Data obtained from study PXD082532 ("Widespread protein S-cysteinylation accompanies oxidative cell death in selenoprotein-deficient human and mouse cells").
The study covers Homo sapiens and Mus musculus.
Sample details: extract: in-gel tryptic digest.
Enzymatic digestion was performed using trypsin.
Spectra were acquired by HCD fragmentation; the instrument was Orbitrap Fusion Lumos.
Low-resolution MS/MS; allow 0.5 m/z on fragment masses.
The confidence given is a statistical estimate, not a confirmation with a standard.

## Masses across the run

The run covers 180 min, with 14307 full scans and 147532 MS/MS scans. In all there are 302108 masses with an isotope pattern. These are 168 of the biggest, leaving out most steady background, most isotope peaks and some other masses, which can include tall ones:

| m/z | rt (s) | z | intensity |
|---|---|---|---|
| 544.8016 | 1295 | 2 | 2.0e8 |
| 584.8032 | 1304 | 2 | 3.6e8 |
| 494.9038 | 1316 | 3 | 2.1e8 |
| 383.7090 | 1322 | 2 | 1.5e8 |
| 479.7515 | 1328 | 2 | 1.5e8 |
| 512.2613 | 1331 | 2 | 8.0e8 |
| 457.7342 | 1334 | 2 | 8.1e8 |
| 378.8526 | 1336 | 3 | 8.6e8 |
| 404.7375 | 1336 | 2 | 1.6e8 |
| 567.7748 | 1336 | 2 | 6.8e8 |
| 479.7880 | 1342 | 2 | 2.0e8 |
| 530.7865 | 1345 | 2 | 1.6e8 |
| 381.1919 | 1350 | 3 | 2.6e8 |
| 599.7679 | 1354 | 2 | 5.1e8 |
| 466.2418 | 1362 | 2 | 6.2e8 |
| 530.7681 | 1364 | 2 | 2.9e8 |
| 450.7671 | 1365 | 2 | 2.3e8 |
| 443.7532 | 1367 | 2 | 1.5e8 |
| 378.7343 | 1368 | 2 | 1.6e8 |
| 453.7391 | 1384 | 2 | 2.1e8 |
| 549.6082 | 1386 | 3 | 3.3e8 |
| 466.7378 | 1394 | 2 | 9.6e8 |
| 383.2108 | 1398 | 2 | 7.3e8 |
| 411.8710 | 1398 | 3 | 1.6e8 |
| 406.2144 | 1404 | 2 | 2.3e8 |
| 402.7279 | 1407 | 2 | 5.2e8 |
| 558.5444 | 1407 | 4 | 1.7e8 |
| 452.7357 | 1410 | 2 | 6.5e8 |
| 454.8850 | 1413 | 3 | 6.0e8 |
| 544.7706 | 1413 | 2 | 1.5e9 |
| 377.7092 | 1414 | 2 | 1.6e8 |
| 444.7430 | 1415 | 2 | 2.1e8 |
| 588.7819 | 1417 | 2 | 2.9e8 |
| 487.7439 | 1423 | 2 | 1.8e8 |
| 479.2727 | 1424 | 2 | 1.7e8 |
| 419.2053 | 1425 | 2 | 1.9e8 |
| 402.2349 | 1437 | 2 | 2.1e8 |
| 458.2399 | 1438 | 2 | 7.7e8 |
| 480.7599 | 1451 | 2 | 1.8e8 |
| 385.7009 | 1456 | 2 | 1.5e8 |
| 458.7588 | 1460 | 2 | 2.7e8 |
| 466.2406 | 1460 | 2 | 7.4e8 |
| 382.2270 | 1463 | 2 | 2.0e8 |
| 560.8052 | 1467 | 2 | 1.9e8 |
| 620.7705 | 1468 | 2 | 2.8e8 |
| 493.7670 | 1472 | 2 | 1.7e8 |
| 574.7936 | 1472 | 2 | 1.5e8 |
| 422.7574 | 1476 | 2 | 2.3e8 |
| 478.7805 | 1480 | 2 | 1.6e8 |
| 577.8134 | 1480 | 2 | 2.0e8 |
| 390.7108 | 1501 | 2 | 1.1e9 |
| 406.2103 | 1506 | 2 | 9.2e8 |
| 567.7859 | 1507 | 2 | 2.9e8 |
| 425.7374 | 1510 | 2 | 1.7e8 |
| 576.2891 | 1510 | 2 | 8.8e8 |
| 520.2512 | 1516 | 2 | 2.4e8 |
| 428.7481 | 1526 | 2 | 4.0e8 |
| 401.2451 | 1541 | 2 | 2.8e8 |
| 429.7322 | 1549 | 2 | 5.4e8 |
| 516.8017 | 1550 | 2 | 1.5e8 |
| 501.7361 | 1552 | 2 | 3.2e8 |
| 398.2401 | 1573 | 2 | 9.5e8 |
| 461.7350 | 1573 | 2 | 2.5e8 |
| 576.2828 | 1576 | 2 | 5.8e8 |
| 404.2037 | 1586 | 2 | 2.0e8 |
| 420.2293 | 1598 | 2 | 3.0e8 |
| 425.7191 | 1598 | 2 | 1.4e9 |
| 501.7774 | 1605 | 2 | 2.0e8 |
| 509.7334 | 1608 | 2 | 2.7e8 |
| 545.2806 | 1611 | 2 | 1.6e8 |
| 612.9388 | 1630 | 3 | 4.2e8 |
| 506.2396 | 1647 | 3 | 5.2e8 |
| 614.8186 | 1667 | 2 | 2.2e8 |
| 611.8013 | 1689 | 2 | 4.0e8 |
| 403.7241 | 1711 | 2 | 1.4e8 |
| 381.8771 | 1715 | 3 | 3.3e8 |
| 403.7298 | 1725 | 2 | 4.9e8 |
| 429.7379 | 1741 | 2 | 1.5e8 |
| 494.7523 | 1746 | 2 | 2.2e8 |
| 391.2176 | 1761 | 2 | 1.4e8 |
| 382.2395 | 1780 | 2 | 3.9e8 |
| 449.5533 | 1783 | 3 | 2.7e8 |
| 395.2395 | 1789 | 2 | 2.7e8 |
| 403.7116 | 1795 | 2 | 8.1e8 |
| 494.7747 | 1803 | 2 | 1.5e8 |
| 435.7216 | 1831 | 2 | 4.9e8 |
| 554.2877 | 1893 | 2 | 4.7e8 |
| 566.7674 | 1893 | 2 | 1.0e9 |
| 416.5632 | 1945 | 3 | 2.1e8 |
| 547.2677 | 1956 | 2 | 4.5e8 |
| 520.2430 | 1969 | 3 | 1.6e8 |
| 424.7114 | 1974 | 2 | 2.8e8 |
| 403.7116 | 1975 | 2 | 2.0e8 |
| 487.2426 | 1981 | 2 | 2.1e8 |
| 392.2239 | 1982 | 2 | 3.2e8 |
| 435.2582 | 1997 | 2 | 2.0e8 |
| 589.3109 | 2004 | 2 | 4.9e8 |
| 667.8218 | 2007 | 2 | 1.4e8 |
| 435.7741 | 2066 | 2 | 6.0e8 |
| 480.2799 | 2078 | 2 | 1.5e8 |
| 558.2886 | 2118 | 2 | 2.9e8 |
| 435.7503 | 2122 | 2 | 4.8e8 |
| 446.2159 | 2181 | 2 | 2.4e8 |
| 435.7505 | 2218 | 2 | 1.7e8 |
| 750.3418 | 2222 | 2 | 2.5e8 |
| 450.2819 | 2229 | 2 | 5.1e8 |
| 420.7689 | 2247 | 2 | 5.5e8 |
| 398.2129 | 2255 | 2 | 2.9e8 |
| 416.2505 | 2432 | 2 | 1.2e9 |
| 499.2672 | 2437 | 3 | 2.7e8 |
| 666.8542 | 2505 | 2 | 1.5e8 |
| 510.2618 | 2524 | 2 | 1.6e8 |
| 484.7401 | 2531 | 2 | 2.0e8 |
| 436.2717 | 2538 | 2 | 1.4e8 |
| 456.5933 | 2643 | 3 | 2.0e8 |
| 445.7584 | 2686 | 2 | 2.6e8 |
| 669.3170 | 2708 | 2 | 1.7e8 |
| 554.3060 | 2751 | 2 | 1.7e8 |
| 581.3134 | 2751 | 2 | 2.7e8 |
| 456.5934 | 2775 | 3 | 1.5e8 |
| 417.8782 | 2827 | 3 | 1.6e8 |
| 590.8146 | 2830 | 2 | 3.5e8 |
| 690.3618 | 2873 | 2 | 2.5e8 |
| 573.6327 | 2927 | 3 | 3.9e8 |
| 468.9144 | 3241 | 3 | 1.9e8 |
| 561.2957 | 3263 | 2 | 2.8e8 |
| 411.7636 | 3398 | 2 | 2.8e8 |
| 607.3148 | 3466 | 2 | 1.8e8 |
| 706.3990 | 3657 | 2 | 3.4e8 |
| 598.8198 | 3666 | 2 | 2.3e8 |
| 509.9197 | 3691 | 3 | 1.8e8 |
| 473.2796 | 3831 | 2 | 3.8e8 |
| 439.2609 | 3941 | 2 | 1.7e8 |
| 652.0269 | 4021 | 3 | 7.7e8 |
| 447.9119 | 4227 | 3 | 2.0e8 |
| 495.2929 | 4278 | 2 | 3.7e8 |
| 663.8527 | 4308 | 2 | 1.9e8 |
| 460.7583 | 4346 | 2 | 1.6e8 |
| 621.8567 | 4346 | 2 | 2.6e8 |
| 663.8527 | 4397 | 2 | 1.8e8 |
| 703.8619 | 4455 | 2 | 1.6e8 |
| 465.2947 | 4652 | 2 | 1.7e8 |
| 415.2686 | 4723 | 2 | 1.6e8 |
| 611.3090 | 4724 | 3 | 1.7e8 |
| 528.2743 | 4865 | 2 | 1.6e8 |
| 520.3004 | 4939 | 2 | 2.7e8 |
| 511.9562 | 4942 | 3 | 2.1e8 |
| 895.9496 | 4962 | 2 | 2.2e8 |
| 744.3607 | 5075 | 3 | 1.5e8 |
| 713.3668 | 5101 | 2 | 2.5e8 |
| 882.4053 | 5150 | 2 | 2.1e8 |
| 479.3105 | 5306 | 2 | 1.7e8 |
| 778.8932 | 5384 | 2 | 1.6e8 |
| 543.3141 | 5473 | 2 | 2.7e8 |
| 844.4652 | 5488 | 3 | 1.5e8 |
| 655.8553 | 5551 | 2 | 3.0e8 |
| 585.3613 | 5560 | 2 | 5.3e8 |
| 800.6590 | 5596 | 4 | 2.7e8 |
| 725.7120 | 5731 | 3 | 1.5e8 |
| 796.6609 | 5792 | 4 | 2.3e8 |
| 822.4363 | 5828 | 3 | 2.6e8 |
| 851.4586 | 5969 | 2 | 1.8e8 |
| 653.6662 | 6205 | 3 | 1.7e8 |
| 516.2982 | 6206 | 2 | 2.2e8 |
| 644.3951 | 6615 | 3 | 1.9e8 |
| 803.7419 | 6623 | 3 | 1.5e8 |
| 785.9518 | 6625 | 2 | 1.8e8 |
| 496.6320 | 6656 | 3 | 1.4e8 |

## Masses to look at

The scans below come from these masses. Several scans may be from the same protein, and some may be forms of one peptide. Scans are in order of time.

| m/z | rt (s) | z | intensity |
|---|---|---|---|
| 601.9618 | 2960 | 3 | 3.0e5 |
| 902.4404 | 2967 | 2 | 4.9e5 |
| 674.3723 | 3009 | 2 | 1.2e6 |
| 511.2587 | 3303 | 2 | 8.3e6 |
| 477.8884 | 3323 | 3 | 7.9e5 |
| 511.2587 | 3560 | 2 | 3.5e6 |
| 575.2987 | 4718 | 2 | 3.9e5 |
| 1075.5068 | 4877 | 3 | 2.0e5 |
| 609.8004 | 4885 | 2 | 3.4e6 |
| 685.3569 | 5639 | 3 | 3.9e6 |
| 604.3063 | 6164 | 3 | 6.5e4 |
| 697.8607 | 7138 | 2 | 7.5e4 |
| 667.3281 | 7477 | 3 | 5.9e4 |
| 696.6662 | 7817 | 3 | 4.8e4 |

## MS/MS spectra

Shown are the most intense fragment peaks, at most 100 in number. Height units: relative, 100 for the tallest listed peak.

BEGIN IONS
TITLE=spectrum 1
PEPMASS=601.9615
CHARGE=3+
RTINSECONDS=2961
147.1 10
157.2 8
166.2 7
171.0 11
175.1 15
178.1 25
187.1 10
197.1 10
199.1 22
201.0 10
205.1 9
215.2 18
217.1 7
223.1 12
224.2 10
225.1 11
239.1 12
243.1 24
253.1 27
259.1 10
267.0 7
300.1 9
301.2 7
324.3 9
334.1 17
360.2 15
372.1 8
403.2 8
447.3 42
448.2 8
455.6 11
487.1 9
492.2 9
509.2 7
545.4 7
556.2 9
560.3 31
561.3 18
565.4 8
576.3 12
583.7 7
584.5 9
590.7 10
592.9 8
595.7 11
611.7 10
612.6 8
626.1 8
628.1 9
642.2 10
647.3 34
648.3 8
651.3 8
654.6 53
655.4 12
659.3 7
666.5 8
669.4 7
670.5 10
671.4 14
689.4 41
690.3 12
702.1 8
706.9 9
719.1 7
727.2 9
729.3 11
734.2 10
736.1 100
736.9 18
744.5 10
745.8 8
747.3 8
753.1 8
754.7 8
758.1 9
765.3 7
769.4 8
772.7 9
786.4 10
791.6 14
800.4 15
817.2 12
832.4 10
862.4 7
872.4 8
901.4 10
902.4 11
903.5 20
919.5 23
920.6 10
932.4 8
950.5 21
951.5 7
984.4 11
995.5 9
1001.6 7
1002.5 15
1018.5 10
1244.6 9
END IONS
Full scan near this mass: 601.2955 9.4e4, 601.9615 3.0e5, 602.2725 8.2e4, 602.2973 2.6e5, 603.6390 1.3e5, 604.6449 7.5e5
Identified fragments: 175.1 (y_1 +R); 360.2 (y_4 +GGA); 447.3 (y_5 +S); 560.3 (y_6 +L); 689.4 (y_7 +E); 903.5 (y_9 +TL); 1018.5 (y_10 +D); 753.1 (y_15++); 243.1 (b_2 +IE); 300.1 (b_3 +G); 786.4 (b_8); 901.4 (b_9 +D); 1002.5 (b_10 +T); 1244.6 (b_12 +LE); 157.2 (y_1-H2O); 225.1 (b_2-H2O); 769.4 (b_8-NH3); 984.4 (b_10-H2O); 670.5 (b_13-H2O++); 215.2 (a_2); 659.3 (a_7); 448.2 (y_5 isotope); 690.3 (y_7 isotope)
Best hit: IEGSGDQVDTLELSGGAR
Reliability: very high, 99%
Source protein: Dynamin-2 (DNM2, P50570, Homo sapiens)

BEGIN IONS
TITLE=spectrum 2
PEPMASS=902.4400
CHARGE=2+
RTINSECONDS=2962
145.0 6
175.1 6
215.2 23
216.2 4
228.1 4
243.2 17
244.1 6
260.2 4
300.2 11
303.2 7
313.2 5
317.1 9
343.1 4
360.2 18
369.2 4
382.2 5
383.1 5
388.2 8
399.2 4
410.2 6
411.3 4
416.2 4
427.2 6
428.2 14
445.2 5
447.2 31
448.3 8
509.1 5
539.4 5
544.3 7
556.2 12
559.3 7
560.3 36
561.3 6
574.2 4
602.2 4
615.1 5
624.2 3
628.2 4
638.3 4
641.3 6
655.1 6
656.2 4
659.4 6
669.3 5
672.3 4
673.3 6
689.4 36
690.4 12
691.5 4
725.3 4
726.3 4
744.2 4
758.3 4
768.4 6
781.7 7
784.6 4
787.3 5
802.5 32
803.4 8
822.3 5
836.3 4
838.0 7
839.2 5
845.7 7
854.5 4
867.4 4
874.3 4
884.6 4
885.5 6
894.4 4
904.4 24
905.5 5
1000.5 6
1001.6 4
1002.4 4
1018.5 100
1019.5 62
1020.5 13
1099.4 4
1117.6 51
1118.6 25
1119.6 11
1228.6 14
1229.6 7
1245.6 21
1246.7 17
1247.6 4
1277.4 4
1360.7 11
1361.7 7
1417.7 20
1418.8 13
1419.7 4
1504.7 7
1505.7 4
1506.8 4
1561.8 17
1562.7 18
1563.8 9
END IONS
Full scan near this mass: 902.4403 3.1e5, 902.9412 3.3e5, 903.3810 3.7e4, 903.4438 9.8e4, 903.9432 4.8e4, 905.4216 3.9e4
Same neutral mass as scan 1, in a different charge state and at about the same time. The peaks in common include that scan's b_3, b_10, y_1, y_4, y_5, y_6, y_7 and y_10.
Identified fragments: 175.1 (y_1 +R); 303.2 (y_3 +GA); 360.2 (y_4 +G); 447.2 (y_5 +S); 560.3 (y_6 +L); 689.4 (y_7 +E); 802.5 (y_8 +L); 1018.5 (y_10 +DT); 1117.6 (y_11 +V); 1245.6 (y_12 +Q); 1360.7 (y_13 +D); 1417.7 (y_14 +G); 1504.7 (y_15 +S); 1561.8 (y_16 +G); 243.2 (b_2 +IE); 300.2 (b_3 +G); 1002.4 (b_10); 228.1 (y_2-H2O); 343.1 (y_4-NH3); 885.5 (y_9-H2O); 1000.5 (y_10-H2O); 1228.6 (y_12-NH3); 369.2 (b_4-H2O); 669.3 (b_7-H2O); 768.4 (b_8-H2O); 215.2 (a_2); 416.2 (a_5); 659.4 (a_7); 448.3 (y_5 isotope); 561.3 (y_6 isotope); 690.4 (y_7 isotope); 803.4 (y_8 isotope); 1001.6 (y_10-H2O isotope); 1019.5 (y_10 isotope); 1118.6 (y_11 isotope); 1229.6 (y_12-NH3 isotope); 1246.7 (y_12 isotope); 1361.7 (y_13 isotope); 1418.8 (y_14 isotope); 1505.7 (y_15 isotope); 1562.7 (y_16 isotope)
Best hit: IEGSGDQVDTLELSGGAR
Reliability: very high, 99%
Source protein: Dynamin-2 (DNM2, P50570, Homo sapiens)

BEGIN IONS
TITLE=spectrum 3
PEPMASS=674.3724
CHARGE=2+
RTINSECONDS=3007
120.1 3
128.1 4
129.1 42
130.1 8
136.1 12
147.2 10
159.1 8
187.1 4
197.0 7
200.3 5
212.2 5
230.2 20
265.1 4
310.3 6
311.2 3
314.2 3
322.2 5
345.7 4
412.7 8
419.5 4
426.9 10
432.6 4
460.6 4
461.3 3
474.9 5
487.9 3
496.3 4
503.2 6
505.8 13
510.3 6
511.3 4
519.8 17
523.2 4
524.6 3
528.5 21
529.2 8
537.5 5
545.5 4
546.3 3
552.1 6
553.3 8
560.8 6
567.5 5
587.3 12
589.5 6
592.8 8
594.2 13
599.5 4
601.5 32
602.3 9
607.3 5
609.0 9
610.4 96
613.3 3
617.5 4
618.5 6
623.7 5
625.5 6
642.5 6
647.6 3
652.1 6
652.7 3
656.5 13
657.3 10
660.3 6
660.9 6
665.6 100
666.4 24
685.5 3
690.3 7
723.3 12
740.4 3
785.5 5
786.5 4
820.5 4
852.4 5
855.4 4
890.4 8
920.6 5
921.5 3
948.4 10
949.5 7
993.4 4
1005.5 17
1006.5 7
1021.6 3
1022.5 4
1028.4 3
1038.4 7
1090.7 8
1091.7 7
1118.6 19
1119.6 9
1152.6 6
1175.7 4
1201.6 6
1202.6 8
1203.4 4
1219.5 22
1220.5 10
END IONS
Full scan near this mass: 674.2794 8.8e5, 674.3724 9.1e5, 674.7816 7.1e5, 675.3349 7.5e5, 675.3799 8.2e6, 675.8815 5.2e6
Identified fragments: 147.2 (y_1 +K); 890.4 (y_8); 1005.5 (y_9 +D); 1118.6 (y_10 +L); 610.4 (y_11++ +T); 230.2 (b_2 +KT); 529.2 (b_5 +LDA); 642.5 (b_6 +L); 129.1 (y_1-H2O); 212.2 (b_2-H2O); 625.5 (b_6-NH3); 601.5 (b_11++ or y_11-H2O++); 665.6 (parent-H2O++); 1006.5 (y_9 isotope); 1119.6 (y_10 isotope)
Best hit: KTLDALIETESK
Reliability: very high, 99%
Source protein: Coiled-coil domain-containing protein 178 (CCDC178, Q5BJE1, Homo sapiens)

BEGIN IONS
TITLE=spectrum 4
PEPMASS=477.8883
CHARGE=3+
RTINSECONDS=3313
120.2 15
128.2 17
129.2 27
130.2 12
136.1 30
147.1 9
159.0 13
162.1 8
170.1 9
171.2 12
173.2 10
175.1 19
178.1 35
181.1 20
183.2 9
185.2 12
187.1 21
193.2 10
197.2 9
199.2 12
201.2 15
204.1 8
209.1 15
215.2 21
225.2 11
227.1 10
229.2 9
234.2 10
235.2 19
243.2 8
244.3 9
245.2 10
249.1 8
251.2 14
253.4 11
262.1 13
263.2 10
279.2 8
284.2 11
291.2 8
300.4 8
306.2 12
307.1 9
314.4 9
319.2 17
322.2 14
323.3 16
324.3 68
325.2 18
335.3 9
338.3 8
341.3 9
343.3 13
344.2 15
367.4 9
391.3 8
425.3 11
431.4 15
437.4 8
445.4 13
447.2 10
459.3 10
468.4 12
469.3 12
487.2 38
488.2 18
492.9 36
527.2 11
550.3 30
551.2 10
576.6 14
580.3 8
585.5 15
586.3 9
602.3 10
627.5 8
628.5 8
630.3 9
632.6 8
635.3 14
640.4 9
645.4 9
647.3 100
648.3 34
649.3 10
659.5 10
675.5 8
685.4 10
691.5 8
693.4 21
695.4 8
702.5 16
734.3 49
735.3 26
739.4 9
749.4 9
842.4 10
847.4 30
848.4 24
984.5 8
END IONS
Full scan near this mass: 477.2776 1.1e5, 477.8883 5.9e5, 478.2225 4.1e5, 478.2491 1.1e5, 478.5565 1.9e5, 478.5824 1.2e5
Identified fragments: 175.1 (y_1 +R); 322.2 (y_2 +F); 550.3 (y_3 +C[Nethylmaleimide]); 647.3 (y_4 +P); 324.3 (y_4++); 734.3 (y_5 +S); 847.4 (y_6 +L); 984.5 (y_7 +H); 492.9 (y_7++); 659.5 (y_10++ +M[Oxidation]SV); 262.1 (b_2 +NM[Oxidation]); 630.3 (y_4-NH3); 120.2 (F immonium); 551.2 (y_3 isotope); 648.3 (y_4 isotope); 735.3 (y_5 isotope)
Best hit: NM[Oxidation]SVHLSPC[Nethylmaleimide]FR
Reliability: very high, 99%
Source protein: Small ribosomal subunit protein uS17 (RPS11, P62280, Homo sapiens)

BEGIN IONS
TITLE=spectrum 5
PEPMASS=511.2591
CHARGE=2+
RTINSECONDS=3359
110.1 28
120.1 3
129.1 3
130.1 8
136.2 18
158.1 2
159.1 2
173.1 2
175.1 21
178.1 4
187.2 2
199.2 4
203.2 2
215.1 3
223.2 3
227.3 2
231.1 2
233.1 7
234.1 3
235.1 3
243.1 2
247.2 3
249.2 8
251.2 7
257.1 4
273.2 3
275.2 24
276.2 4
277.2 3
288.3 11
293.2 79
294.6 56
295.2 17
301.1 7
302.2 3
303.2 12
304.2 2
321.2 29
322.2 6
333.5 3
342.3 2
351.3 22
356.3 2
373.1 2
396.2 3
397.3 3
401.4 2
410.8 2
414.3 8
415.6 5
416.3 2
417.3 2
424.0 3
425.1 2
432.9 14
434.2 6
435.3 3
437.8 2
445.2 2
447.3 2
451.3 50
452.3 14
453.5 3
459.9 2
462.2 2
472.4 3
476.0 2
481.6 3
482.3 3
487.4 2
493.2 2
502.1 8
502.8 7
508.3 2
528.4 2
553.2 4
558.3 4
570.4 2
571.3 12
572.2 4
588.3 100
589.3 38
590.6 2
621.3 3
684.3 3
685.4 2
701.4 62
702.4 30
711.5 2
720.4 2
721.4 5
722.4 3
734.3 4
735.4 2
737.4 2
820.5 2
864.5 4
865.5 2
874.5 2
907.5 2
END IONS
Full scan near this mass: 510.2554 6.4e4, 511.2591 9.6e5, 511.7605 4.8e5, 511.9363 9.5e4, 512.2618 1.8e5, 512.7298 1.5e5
Identified fragments: 175.1 (y_1 +R); 288.3 (y_2 +I); 451.3 (y_3 +Y); 588.3 (y_4 +H); 294.6 (y_4++); 701.4 (y_5 +L); 351.3 (y_5++); 864.5 (y_6 +Y); 432.9 (y_6++); 321.2 (b_2 +[Acetyl]-DY); 434.2 (b_3 +L); 571.3 (b_4 +H); 734.3 (b_5 +Y); 303.2 (b_2-H2O); 553.2 (b_4-H2O); 130.1 (a_1); 293.2 (a_2); 110.1 (H immonium); 136.2 (Y immonium); 452.3 (y_3 isotope); 572.2 (b_4 isotope); 589.3 (y_4 isotope); 702.4 (y_5 isotope); 735.4 (b_5 isotope); 865.5 (y_6 isotope)
Best hit: [Acetyl]-DYLHYIR
Reliability: low, 50%
Other possibilities: something unlisted - low, 50%
Source protein: Small ribosomal subunit protein uS17 (RPS11, P62280, Homo sapiens), if the peptide is right

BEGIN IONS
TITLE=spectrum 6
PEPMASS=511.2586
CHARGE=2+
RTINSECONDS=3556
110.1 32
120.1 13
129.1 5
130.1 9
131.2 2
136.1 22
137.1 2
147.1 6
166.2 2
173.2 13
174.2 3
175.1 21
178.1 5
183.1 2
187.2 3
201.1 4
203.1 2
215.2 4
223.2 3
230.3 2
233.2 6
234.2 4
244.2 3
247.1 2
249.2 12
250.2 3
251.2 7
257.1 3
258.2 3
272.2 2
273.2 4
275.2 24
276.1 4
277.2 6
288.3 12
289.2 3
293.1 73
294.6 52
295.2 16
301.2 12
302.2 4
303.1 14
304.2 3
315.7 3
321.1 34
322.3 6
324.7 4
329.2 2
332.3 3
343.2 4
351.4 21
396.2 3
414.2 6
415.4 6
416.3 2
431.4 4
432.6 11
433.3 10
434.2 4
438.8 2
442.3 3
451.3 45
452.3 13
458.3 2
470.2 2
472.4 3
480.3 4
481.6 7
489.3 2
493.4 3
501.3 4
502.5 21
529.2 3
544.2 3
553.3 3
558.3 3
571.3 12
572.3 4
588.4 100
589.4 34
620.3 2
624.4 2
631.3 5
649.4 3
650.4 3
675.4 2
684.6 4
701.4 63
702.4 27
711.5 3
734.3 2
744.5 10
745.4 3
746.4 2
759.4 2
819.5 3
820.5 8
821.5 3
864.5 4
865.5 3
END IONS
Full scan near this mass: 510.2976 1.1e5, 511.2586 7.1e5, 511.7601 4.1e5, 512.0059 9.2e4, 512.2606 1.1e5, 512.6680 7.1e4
Identified fragments: 175.1 (y_1 +R); 288.3 (y_2 +I); 451.3 (y_3 +Y); 588.4 (y_4 +H); 294.6 (y_4++); 701.4 (y_5 +L); 351.4 (y_5++); 864.5 (y_6 +Y); 321.1 (b_2 +[Acetyl]-DY); 571.3 (b_4 +LH); 734.3 (b_5 +Y); 433.3 (y_3-H2O); 303.1 (b_2-H2O); 553.3 (b_4-H2O); 130.1 (a_1); 293.1 (a_2); 502.5 (parent-H2O++); 110.1 (H immonium); 136.1 (Y immonium); 452.3 (y_3 isotope); 572.3 (b_4 isotope); 589.4 (y_4 isotope); 702.4 (y_5 isotope); 865.5 (y_6 isotope)
Best hit: [Acetyl]-DYLHYIR
Reliability: low, 60%
Other possibilities: something unlisted - low, 40%
Source protein: Small ribosomal subunit protein uS17 (RPS11, P62280, Homo sapiens), if the peptide is right

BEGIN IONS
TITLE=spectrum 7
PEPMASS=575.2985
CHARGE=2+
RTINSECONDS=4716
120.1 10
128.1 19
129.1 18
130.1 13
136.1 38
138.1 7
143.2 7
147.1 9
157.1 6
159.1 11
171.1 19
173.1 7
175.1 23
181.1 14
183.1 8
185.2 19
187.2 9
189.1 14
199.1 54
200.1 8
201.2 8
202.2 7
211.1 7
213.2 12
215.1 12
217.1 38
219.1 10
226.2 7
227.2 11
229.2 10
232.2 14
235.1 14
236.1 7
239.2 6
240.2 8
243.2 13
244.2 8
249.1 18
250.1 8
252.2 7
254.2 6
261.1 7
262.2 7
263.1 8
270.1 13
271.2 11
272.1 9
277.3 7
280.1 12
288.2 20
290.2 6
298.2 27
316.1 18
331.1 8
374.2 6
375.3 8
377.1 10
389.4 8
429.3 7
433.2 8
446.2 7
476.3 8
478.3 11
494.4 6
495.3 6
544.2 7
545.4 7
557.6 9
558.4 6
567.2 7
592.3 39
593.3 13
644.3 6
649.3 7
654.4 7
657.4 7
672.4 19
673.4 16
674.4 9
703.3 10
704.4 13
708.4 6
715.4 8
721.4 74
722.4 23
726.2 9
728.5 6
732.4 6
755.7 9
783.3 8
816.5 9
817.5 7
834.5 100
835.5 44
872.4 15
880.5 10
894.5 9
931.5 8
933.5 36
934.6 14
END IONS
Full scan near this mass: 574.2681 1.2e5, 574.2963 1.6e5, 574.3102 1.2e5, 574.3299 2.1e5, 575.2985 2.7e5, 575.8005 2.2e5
Identified fragments: 175.1 (y_1 +R); 232.2 (y_2 +G); 331.1 (y_3 +V); 478.3 (y_4 +F); 592.3 (y_5 +N); 721.4 (y_6 +E); 834.5 (y_7 +L); 933.5 (y_8 +V); 130.1 (b_1 +[Acetyl]-S); 217.1 (b_2 +S); 316.1 (b_3 +V); 429.3 (b_4 +L); 672.4 (b_6 +EN); 157.1 (y_1-H2O); 215.1 (y_2-NH3); 704.4 (y_6-NH3); 199.1 (b_2-H2O); 298.2 (b_3-H2O); 654.4 (b_6-H2O); 189.1 (a_2); 288.2 (a_3); 120.1 (F immonium); 593.3 (y_5 isotope); 722.4 (y_6 isotope); 835.5 (y_7 isotope); 934.6 (y_8 isotope)
Best hit: [Acetyl]-SSVLENFVGR
Reliability: high, 90%
Source protein: Dynamin-2 (DNM2, P50570, Homo sapiens) (or a close relative)

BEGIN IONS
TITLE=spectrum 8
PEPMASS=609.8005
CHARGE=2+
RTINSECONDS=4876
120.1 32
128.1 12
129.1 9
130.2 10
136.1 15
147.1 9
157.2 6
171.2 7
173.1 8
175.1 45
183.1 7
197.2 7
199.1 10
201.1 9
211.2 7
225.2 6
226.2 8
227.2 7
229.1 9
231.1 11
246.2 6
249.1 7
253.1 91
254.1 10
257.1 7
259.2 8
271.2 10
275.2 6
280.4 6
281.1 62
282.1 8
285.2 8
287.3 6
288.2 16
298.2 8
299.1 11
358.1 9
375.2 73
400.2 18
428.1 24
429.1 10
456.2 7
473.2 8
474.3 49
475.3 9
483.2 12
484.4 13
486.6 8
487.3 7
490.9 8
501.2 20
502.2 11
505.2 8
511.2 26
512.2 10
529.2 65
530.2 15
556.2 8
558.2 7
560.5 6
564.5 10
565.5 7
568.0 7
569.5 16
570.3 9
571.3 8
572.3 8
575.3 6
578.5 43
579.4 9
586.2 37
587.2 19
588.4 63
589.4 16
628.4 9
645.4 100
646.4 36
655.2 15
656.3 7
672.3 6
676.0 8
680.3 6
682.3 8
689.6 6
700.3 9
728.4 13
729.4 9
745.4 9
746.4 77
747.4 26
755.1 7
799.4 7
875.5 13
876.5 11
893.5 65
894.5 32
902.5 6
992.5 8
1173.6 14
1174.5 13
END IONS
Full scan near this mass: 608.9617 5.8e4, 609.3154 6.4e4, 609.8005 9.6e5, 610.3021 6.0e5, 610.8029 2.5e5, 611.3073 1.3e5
Identified fragments: 175.1 (y_1 +R); 288.2 (y_2 +I); 375.2 (y_3 +S); 474.3 (y_4 +V); 588.4 (y_5 +N); 645.4 (y_6 +G); 746.4 (y_7 +T); 893.5 (y_8 +F); 473.2 (b_3 +C[Nethylmaleimide]PF); 745.4 (b_6 +TGN); 157.2 (y_1-H2O); 271.2 (y_2-NH3); 628.4 (y_6-NH3); 728.4 (y_7-H2O); 875.5 (y_8-H2O); 556.2 (b_4-H2O); 201.1 (a_1); 298.2 (a_2); 120.1 (F immonium); 475.3 (y_4 isotope); 589.4 (y_5 isotope); 646.4 (y_6 isotope); 747.4 (y_7 isotope); 894.5 (y_8 isotope)
Best hit: C[Nethylmaleimide]PFTGNVSIR
Reliability: very high, 99%
Source protein: Small ribosomal subunit protein uS17 (RPS11, P62280, Homo sapiens)

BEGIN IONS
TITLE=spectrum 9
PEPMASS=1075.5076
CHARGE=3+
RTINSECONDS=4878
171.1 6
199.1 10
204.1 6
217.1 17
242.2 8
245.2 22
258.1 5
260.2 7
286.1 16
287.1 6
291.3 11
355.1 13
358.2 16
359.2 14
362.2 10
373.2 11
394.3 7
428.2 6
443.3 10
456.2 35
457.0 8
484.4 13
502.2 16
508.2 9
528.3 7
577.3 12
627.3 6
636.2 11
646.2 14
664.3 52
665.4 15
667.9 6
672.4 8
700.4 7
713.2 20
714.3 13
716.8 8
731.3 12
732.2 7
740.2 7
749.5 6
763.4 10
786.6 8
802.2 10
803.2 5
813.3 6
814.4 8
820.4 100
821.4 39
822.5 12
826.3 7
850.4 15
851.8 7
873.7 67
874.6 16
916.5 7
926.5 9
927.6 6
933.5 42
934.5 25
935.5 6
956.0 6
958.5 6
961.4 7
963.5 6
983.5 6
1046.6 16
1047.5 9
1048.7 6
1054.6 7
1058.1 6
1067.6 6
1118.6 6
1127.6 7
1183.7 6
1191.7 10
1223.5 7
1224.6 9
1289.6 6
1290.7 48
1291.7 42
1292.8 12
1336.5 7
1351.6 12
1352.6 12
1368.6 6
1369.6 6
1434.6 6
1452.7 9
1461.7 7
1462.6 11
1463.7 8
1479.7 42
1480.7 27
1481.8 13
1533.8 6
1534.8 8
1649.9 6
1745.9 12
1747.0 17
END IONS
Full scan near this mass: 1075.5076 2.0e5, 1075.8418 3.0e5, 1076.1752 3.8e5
Identified fragments: 204.1 (y_2 +GK); 291.3 (y_3 +S); 362.2 (y_4 +A); 577.3 (y_7 +GGT); 664.3 (y_8 +S); 763.4 (y_9 +V); 820.4 (y_10 +G); 933.5 (y_11 +I); 1046.6 (y_12 +L); 1290.7 (y_14 +PF); 1533.8 (y_17 +GGE); 287.1 (b_3 +[Carbamyl]-AGD); 1224.6 (b_11); 1352.6 (b_12 +Q); 502.2 (y_6-H2O); 916.5 (y_11-NH3); 1462.6 (b_13-H2O); 665.4 (y_8 isotope); 821.4 (y_10 isotope); 934.5 (y_11 isotope); 1047.5 (y_12 isotope); 1291.7 (y_14 isotope)
Best hit: [Carbamyl]-AGDSEQTLQNHQQPNGGEPFLIGVSGGTASGK
Reliability: low, 60%
Other possibilities: something unlisted - low, 40%
Source protein: Uridine-cytidine kinase 2 (UCK2, Q9BZX2, Homo sapiens), if the peptide is right

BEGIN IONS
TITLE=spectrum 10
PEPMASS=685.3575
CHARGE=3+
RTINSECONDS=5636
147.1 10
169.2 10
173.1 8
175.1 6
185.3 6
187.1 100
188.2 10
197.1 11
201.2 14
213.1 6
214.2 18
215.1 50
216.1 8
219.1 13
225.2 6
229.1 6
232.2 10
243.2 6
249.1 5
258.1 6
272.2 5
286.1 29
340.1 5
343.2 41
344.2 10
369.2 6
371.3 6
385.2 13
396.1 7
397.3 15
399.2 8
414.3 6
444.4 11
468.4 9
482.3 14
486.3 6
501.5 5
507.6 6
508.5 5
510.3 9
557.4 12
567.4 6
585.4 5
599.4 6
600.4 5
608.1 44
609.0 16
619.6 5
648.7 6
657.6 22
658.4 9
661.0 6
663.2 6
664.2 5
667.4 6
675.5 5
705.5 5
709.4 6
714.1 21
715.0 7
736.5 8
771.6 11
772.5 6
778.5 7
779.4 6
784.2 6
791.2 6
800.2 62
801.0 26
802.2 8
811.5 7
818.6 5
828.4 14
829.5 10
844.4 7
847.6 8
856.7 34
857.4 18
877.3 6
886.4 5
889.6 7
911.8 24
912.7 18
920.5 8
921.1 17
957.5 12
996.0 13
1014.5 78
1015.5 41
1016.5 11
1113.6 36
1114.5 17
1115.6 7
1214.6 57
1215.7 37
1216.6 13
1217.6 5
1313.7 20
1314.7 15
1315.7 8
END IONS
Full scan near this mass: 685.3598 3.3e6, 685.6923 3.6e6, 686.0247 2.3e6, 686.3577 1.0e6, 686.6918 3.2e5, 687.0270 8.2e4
Identified fragments: 147.1 (y_1 +K); 444.4 (y_4 +PLS); 828.4 (y_6 +C[Nethylmaleimide]R); 957.5 (y_7 +E); 1014.5 (y_8 +G); 1113.6 (y_9 +V); 557.4 (y_9++); 1214.6 (y_10 +T); 608.1 (y_10++); 1313.7 (y_11 +V); 657.6 (y_11++); 714.1 (y_12++ +I); 771.6 (y_13++ +D); 800.2 (y_14++ +G); 856.7 (y_15++ +I); 920.5 (y_16++ +Q); 215.1 (b_2 +DV); 343.2 (b_3 +Q); 811.5 (y_6-NH3); 197.1 (b_2-H2O); 187.1 (a_2); 1015.5 (y_8 isotope); 1114.5 (y_9 isotope); 1215.7 (y_10 isotope); 1314.7 (y_11 isotope)
Best hit: DVQIGDIVTVGEC[Nethylmaleimide]RPLSK
Reliability: very high, 99%
Source protein: Small ribosomal subunit protein uS17 (RPS11, P62280, Homo sapiens)

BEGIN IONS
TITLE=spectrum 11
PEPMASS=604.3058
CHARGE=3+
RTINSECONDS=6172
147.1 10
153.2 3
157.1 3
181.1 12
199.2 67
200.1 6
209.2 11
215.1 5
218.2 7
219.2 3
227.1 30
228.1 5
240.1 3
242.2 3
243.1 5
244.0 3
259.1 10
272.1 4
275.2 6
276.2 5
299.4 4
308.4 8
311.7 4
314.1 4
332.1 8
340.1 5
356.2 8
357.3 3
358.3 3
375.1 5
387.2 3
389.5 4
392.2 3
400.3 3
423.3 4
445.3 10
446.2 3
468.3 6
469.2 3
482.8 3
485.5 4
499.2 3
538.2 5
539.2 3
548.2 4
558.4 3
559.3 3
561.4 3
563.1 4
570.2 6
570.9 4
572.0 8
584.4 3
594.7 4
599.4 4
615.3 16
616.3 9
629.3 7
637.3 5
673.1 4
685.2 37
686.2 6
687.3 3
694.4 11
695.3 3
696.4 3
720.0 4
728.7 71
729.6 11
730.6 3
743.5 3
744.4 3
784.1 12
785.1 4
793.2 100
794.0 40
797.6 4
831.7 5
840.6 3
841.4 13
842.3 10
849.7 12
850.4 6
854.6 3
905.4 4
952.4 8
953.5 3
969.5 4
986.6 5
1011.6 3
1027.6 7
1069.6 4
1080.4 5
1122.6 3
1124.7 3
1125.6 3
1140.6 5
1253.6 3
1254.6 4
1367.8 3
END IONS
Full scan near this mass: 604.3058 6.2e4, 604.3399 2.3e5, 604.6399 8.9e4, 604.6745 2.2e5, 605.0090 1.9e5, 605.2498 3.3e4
Identified fragments: 147.1 (y_1 +K); 423.3 (y_3 +FE); 538.2 (y_4 +D); 694.4 (y_6 +GV); 841.4 (y_7 +F); 969.5 (y_8 +Q); 793.2 (y_13++); 849.7 (y_14++ +L); 227.1 (b_2 +[Acetyl]-AL); 468.3 (b_4 +LQ); 615.3 (b_5 +M[Oxidation]); 559.3 (b_9++); 259.1 (y_2-NH3); 784.1 (y_13-H2O++); 209.2 (b_2-H2O); 199.2 (a_2); 616.3 (b_5 isotope); 695.3 (y_6 isotope)
Best hit: [Acetyl]-ALLQM[Oxidation]VQQFGVDFEK
Reliability: high, 90%
Source protein: Dynamin-2 (DNM2, P50570, Homo sapiens)

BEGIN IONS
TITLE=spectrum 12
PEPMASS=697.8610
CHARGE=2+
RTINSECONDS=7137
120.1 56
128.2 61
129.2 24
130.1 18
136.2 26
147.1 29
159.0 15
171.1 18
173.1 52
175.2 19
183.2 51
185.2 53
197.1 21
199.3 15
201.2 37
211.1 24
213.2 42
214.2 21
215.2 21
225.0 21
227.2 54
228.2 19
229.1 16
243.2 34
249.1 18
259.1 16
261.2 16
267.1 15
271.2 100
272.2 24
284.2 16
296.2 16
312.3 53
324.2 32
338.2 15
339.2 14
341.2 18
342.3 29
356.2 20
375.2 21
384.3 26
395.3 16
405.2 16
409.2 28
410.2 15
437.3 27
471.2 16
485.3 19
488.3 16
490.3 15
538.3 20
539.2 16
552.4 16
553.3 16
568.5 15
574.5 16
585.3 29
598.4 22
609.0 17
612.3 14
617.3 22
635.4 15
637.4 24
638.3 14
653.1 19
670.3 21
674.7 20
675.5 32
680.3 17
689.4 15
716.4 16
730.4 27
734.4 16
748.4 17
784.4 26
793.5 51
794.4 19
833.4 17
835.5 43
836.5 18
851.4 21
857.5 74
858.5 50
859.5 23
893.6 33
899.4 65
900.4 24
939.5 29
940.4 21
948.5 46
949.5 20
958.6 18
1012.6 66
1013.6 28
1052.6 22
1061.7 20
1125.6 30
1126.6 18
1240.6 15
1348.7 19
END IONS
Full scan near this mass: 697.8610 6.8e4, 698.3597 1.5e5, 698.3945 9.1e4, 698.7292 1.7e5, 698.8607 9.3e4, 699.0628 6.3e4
Identified fragments: nothing assigned
Best hit: no confident match

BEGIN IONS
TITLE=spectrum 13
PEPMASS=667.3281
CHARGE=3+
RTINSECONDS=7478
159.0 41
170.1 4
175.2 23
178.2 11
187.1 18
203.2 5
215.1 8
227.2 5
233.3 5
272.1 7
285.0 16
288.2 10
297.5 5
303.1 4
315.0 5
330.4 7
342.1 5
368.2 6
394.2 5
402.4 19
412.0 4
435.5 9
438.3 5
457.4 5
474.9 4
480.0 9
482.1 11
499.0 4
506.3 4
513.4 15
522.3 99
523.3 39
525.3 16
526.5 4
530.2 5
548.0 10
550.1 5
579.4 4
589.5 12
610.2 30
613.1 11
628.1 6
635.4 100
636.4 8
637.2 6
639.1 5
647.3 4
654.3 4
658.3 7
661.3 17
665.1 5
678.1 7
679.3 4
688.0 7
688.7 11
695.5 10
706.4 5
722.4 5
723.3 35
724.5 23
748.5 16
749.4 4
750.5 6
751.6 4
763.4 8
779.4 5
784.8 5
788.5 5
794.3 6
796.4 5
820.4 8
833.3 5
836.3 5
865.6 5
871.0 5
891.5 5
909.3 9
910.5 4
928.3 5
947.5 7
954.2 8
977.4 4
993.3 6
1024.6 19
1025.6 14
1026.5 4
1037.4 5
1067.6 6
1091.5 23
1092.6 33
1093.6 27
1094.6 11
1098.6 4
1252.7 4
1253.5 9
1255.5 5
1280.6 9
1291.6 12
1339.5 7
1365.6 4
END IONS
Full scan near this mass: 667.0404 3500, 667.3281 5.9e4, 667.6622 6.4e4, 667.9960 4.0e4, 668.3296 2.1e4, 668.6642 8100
Identified fragments: 175.2 (y_1 +R); 288.2 (y_2 +I); 435.5 (y_3 +F); 522.3 (y_4 +S); 635.4 (y_5 +L); 748.5 (y_6 +L); 1091.5 (y_8 +DC[Nethylmaleimide]); 482.1 (b_4); 610.2 (b_6 +GA); 723.3 (b_7 +L); 909.3 (b_8 +W); 1365.6 (b_11 +DC[Nethylmaleimide]L); 661.3 (parent-H2O+++); 159.0 (W immonium); 523.3 (y_4 isotope); 636.4 (y_5 isotope); 749.4 (y_6 isotope)
Best hit: SEHQGALWDC[Nethylmaleimide]LLSFIR
Reliability: very high, 99%
Source protein: Integrator complex subunit 1 (INTS1, Q8N201, Homo sapiens)

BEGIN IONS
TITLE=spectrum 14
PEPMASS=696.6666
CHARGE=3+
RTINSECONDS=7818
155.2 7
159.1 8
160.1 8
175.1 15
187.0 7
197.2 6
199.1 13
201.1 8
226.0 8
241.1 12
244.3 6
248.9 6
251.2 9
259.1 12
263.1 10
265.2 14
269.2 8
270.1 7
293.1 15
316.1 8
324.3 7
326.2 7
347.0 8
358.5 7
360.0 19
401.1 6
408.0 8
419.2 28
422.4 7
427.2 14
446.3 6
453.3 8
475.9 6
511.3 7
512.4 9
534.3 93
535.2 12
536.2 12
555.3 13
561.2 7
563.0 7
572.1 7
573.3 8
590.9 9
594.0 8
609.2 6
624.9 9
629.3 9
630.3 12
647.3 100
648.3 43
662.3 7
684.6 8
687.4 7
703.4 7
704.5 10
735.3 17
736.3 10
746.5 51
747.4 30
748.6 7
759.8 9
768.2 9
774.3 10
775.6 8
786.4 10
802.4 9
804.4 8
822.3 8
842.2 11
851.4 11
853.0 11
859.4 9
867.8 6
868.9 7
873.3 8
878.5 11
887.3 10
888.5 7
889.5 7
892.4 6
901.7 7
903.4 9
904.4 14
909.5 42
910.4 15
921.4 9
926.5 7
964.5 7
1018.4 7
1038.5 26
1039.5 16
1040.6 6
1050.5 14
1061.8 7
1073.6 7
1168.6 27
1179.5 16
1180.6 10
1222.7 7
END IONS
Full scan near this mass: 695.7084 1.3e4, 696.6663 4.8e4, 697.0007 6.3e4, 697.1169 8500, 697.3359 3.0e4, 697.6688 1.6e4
Identified fragments: 175.1 (y_1 +R); 419.2 (y_3 +ML); 534.3 (y_4 +D); 647.3 (y_5 +L); 746.5 (y_6 +V); 909.5 (y_7 +Y); 1038.5 (y_8 +E); 293.1 (b_2 +YE); 735.3 (b_6); 822.3 (b_7 +S); 921.4 (b_8 +V); 1050.5 (b_9 +E); 1179.5 (b_10 +E); 629.3 (y_5-H2O); 630.3 (y_5-NH3); 624.9 (y_10-H2O++); 804.4 (b_7-H2O); 903.4 (b_8-H2O); 265.2 (a_2); 648.3 (y_5 isotope); 736.3 (b_6 isotope); 747.4 (y_6 isotope); 910.4 (y_7 isotope); 1039.5 (y_8 isotope); 1180.6 (b_10 isotope)
Best hit: YEELAESVEEYVLDMLR
Reliability: very high, 99%
Source protein: Integrator complex subunit 1 (INTS1, Q8N201, Homo sapiens)

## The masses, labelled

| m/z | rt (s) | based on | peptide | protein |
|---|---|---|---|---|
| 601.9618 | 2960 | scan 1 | IEGSGDQVDTLELSGGAR | DNM2 |
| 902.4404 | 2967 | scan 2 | IEGSGDQVDTLELSGGAR | DNM2 |
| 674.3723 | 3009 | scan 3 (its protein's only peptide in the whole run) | KTLDALIETESK | CCDC178 (rests on one peptide) |
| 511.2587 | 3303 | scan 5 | [Acetyl]-DYLHYIR (uncertain) | RPS11, if the peptide is right |
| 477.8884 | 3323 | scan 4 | NM[Oxidation]SVHLSPC[Nethylmaleimide]FR | RPS11 |
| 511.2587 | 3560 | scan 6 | [Acetyl]-DYLHYIR (uncertain) | RPS11, if the peptide is right |
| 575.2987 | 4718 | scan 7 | [Acetyl]-SSVLENFVGR | DNM2 (or a close relative) |
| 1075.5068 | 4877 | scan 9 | [Carbamyl]-AGDSEQTLQNHQQPNGGEPFLIGVSGGTASGK (uncertain) | UCK2, if the peptide is right |
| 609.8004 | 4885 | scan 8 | C[Nethylmaleimide]PFTGNVSIR | RPS11 |
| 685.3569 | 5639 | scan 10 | DVQIGDIVTVGEC[Nethylmaleimide]RPLSK | RPS11 |
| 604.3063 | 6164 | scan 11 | [Acetyl]-ALLQM[Oxidation]VQQFGVDFEK | DNM2 |
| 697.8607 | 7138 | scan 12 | unknown | - |
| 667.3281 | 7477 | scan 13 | SEHQGALWDC[Nethylmaleimide]LLSFIR | INTS1 |
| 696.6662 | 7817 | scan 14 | YEELAESVEEYVLDMLR | INTS1 |

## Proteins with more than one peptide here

- Scans 1, 2, 7 and 11: 3 peptides of Dynamin-2 (DNM2, P50570, Homo sapiens). These scans cover residues 45-54, 328-342 and 344-361 of its 870 residues. 1 of the peptides could also come from a close relative.
- Scans 4, 8 and 10: 3 peptides of Small ribosomal subunit protein uS17 (RPS11, P62280, Homo sapiens). These scans cover residues 60-69 and 108-136 of its 158 residues. Scans 5 and 6 may belong here too.
- Scans 13 and 14: 2 peptides of Integrator complex subunit 1 (INTS1, Q8N201, Homo sapiens). These scans cover residues 318-334 and 1925-1940 of its 2190 residues.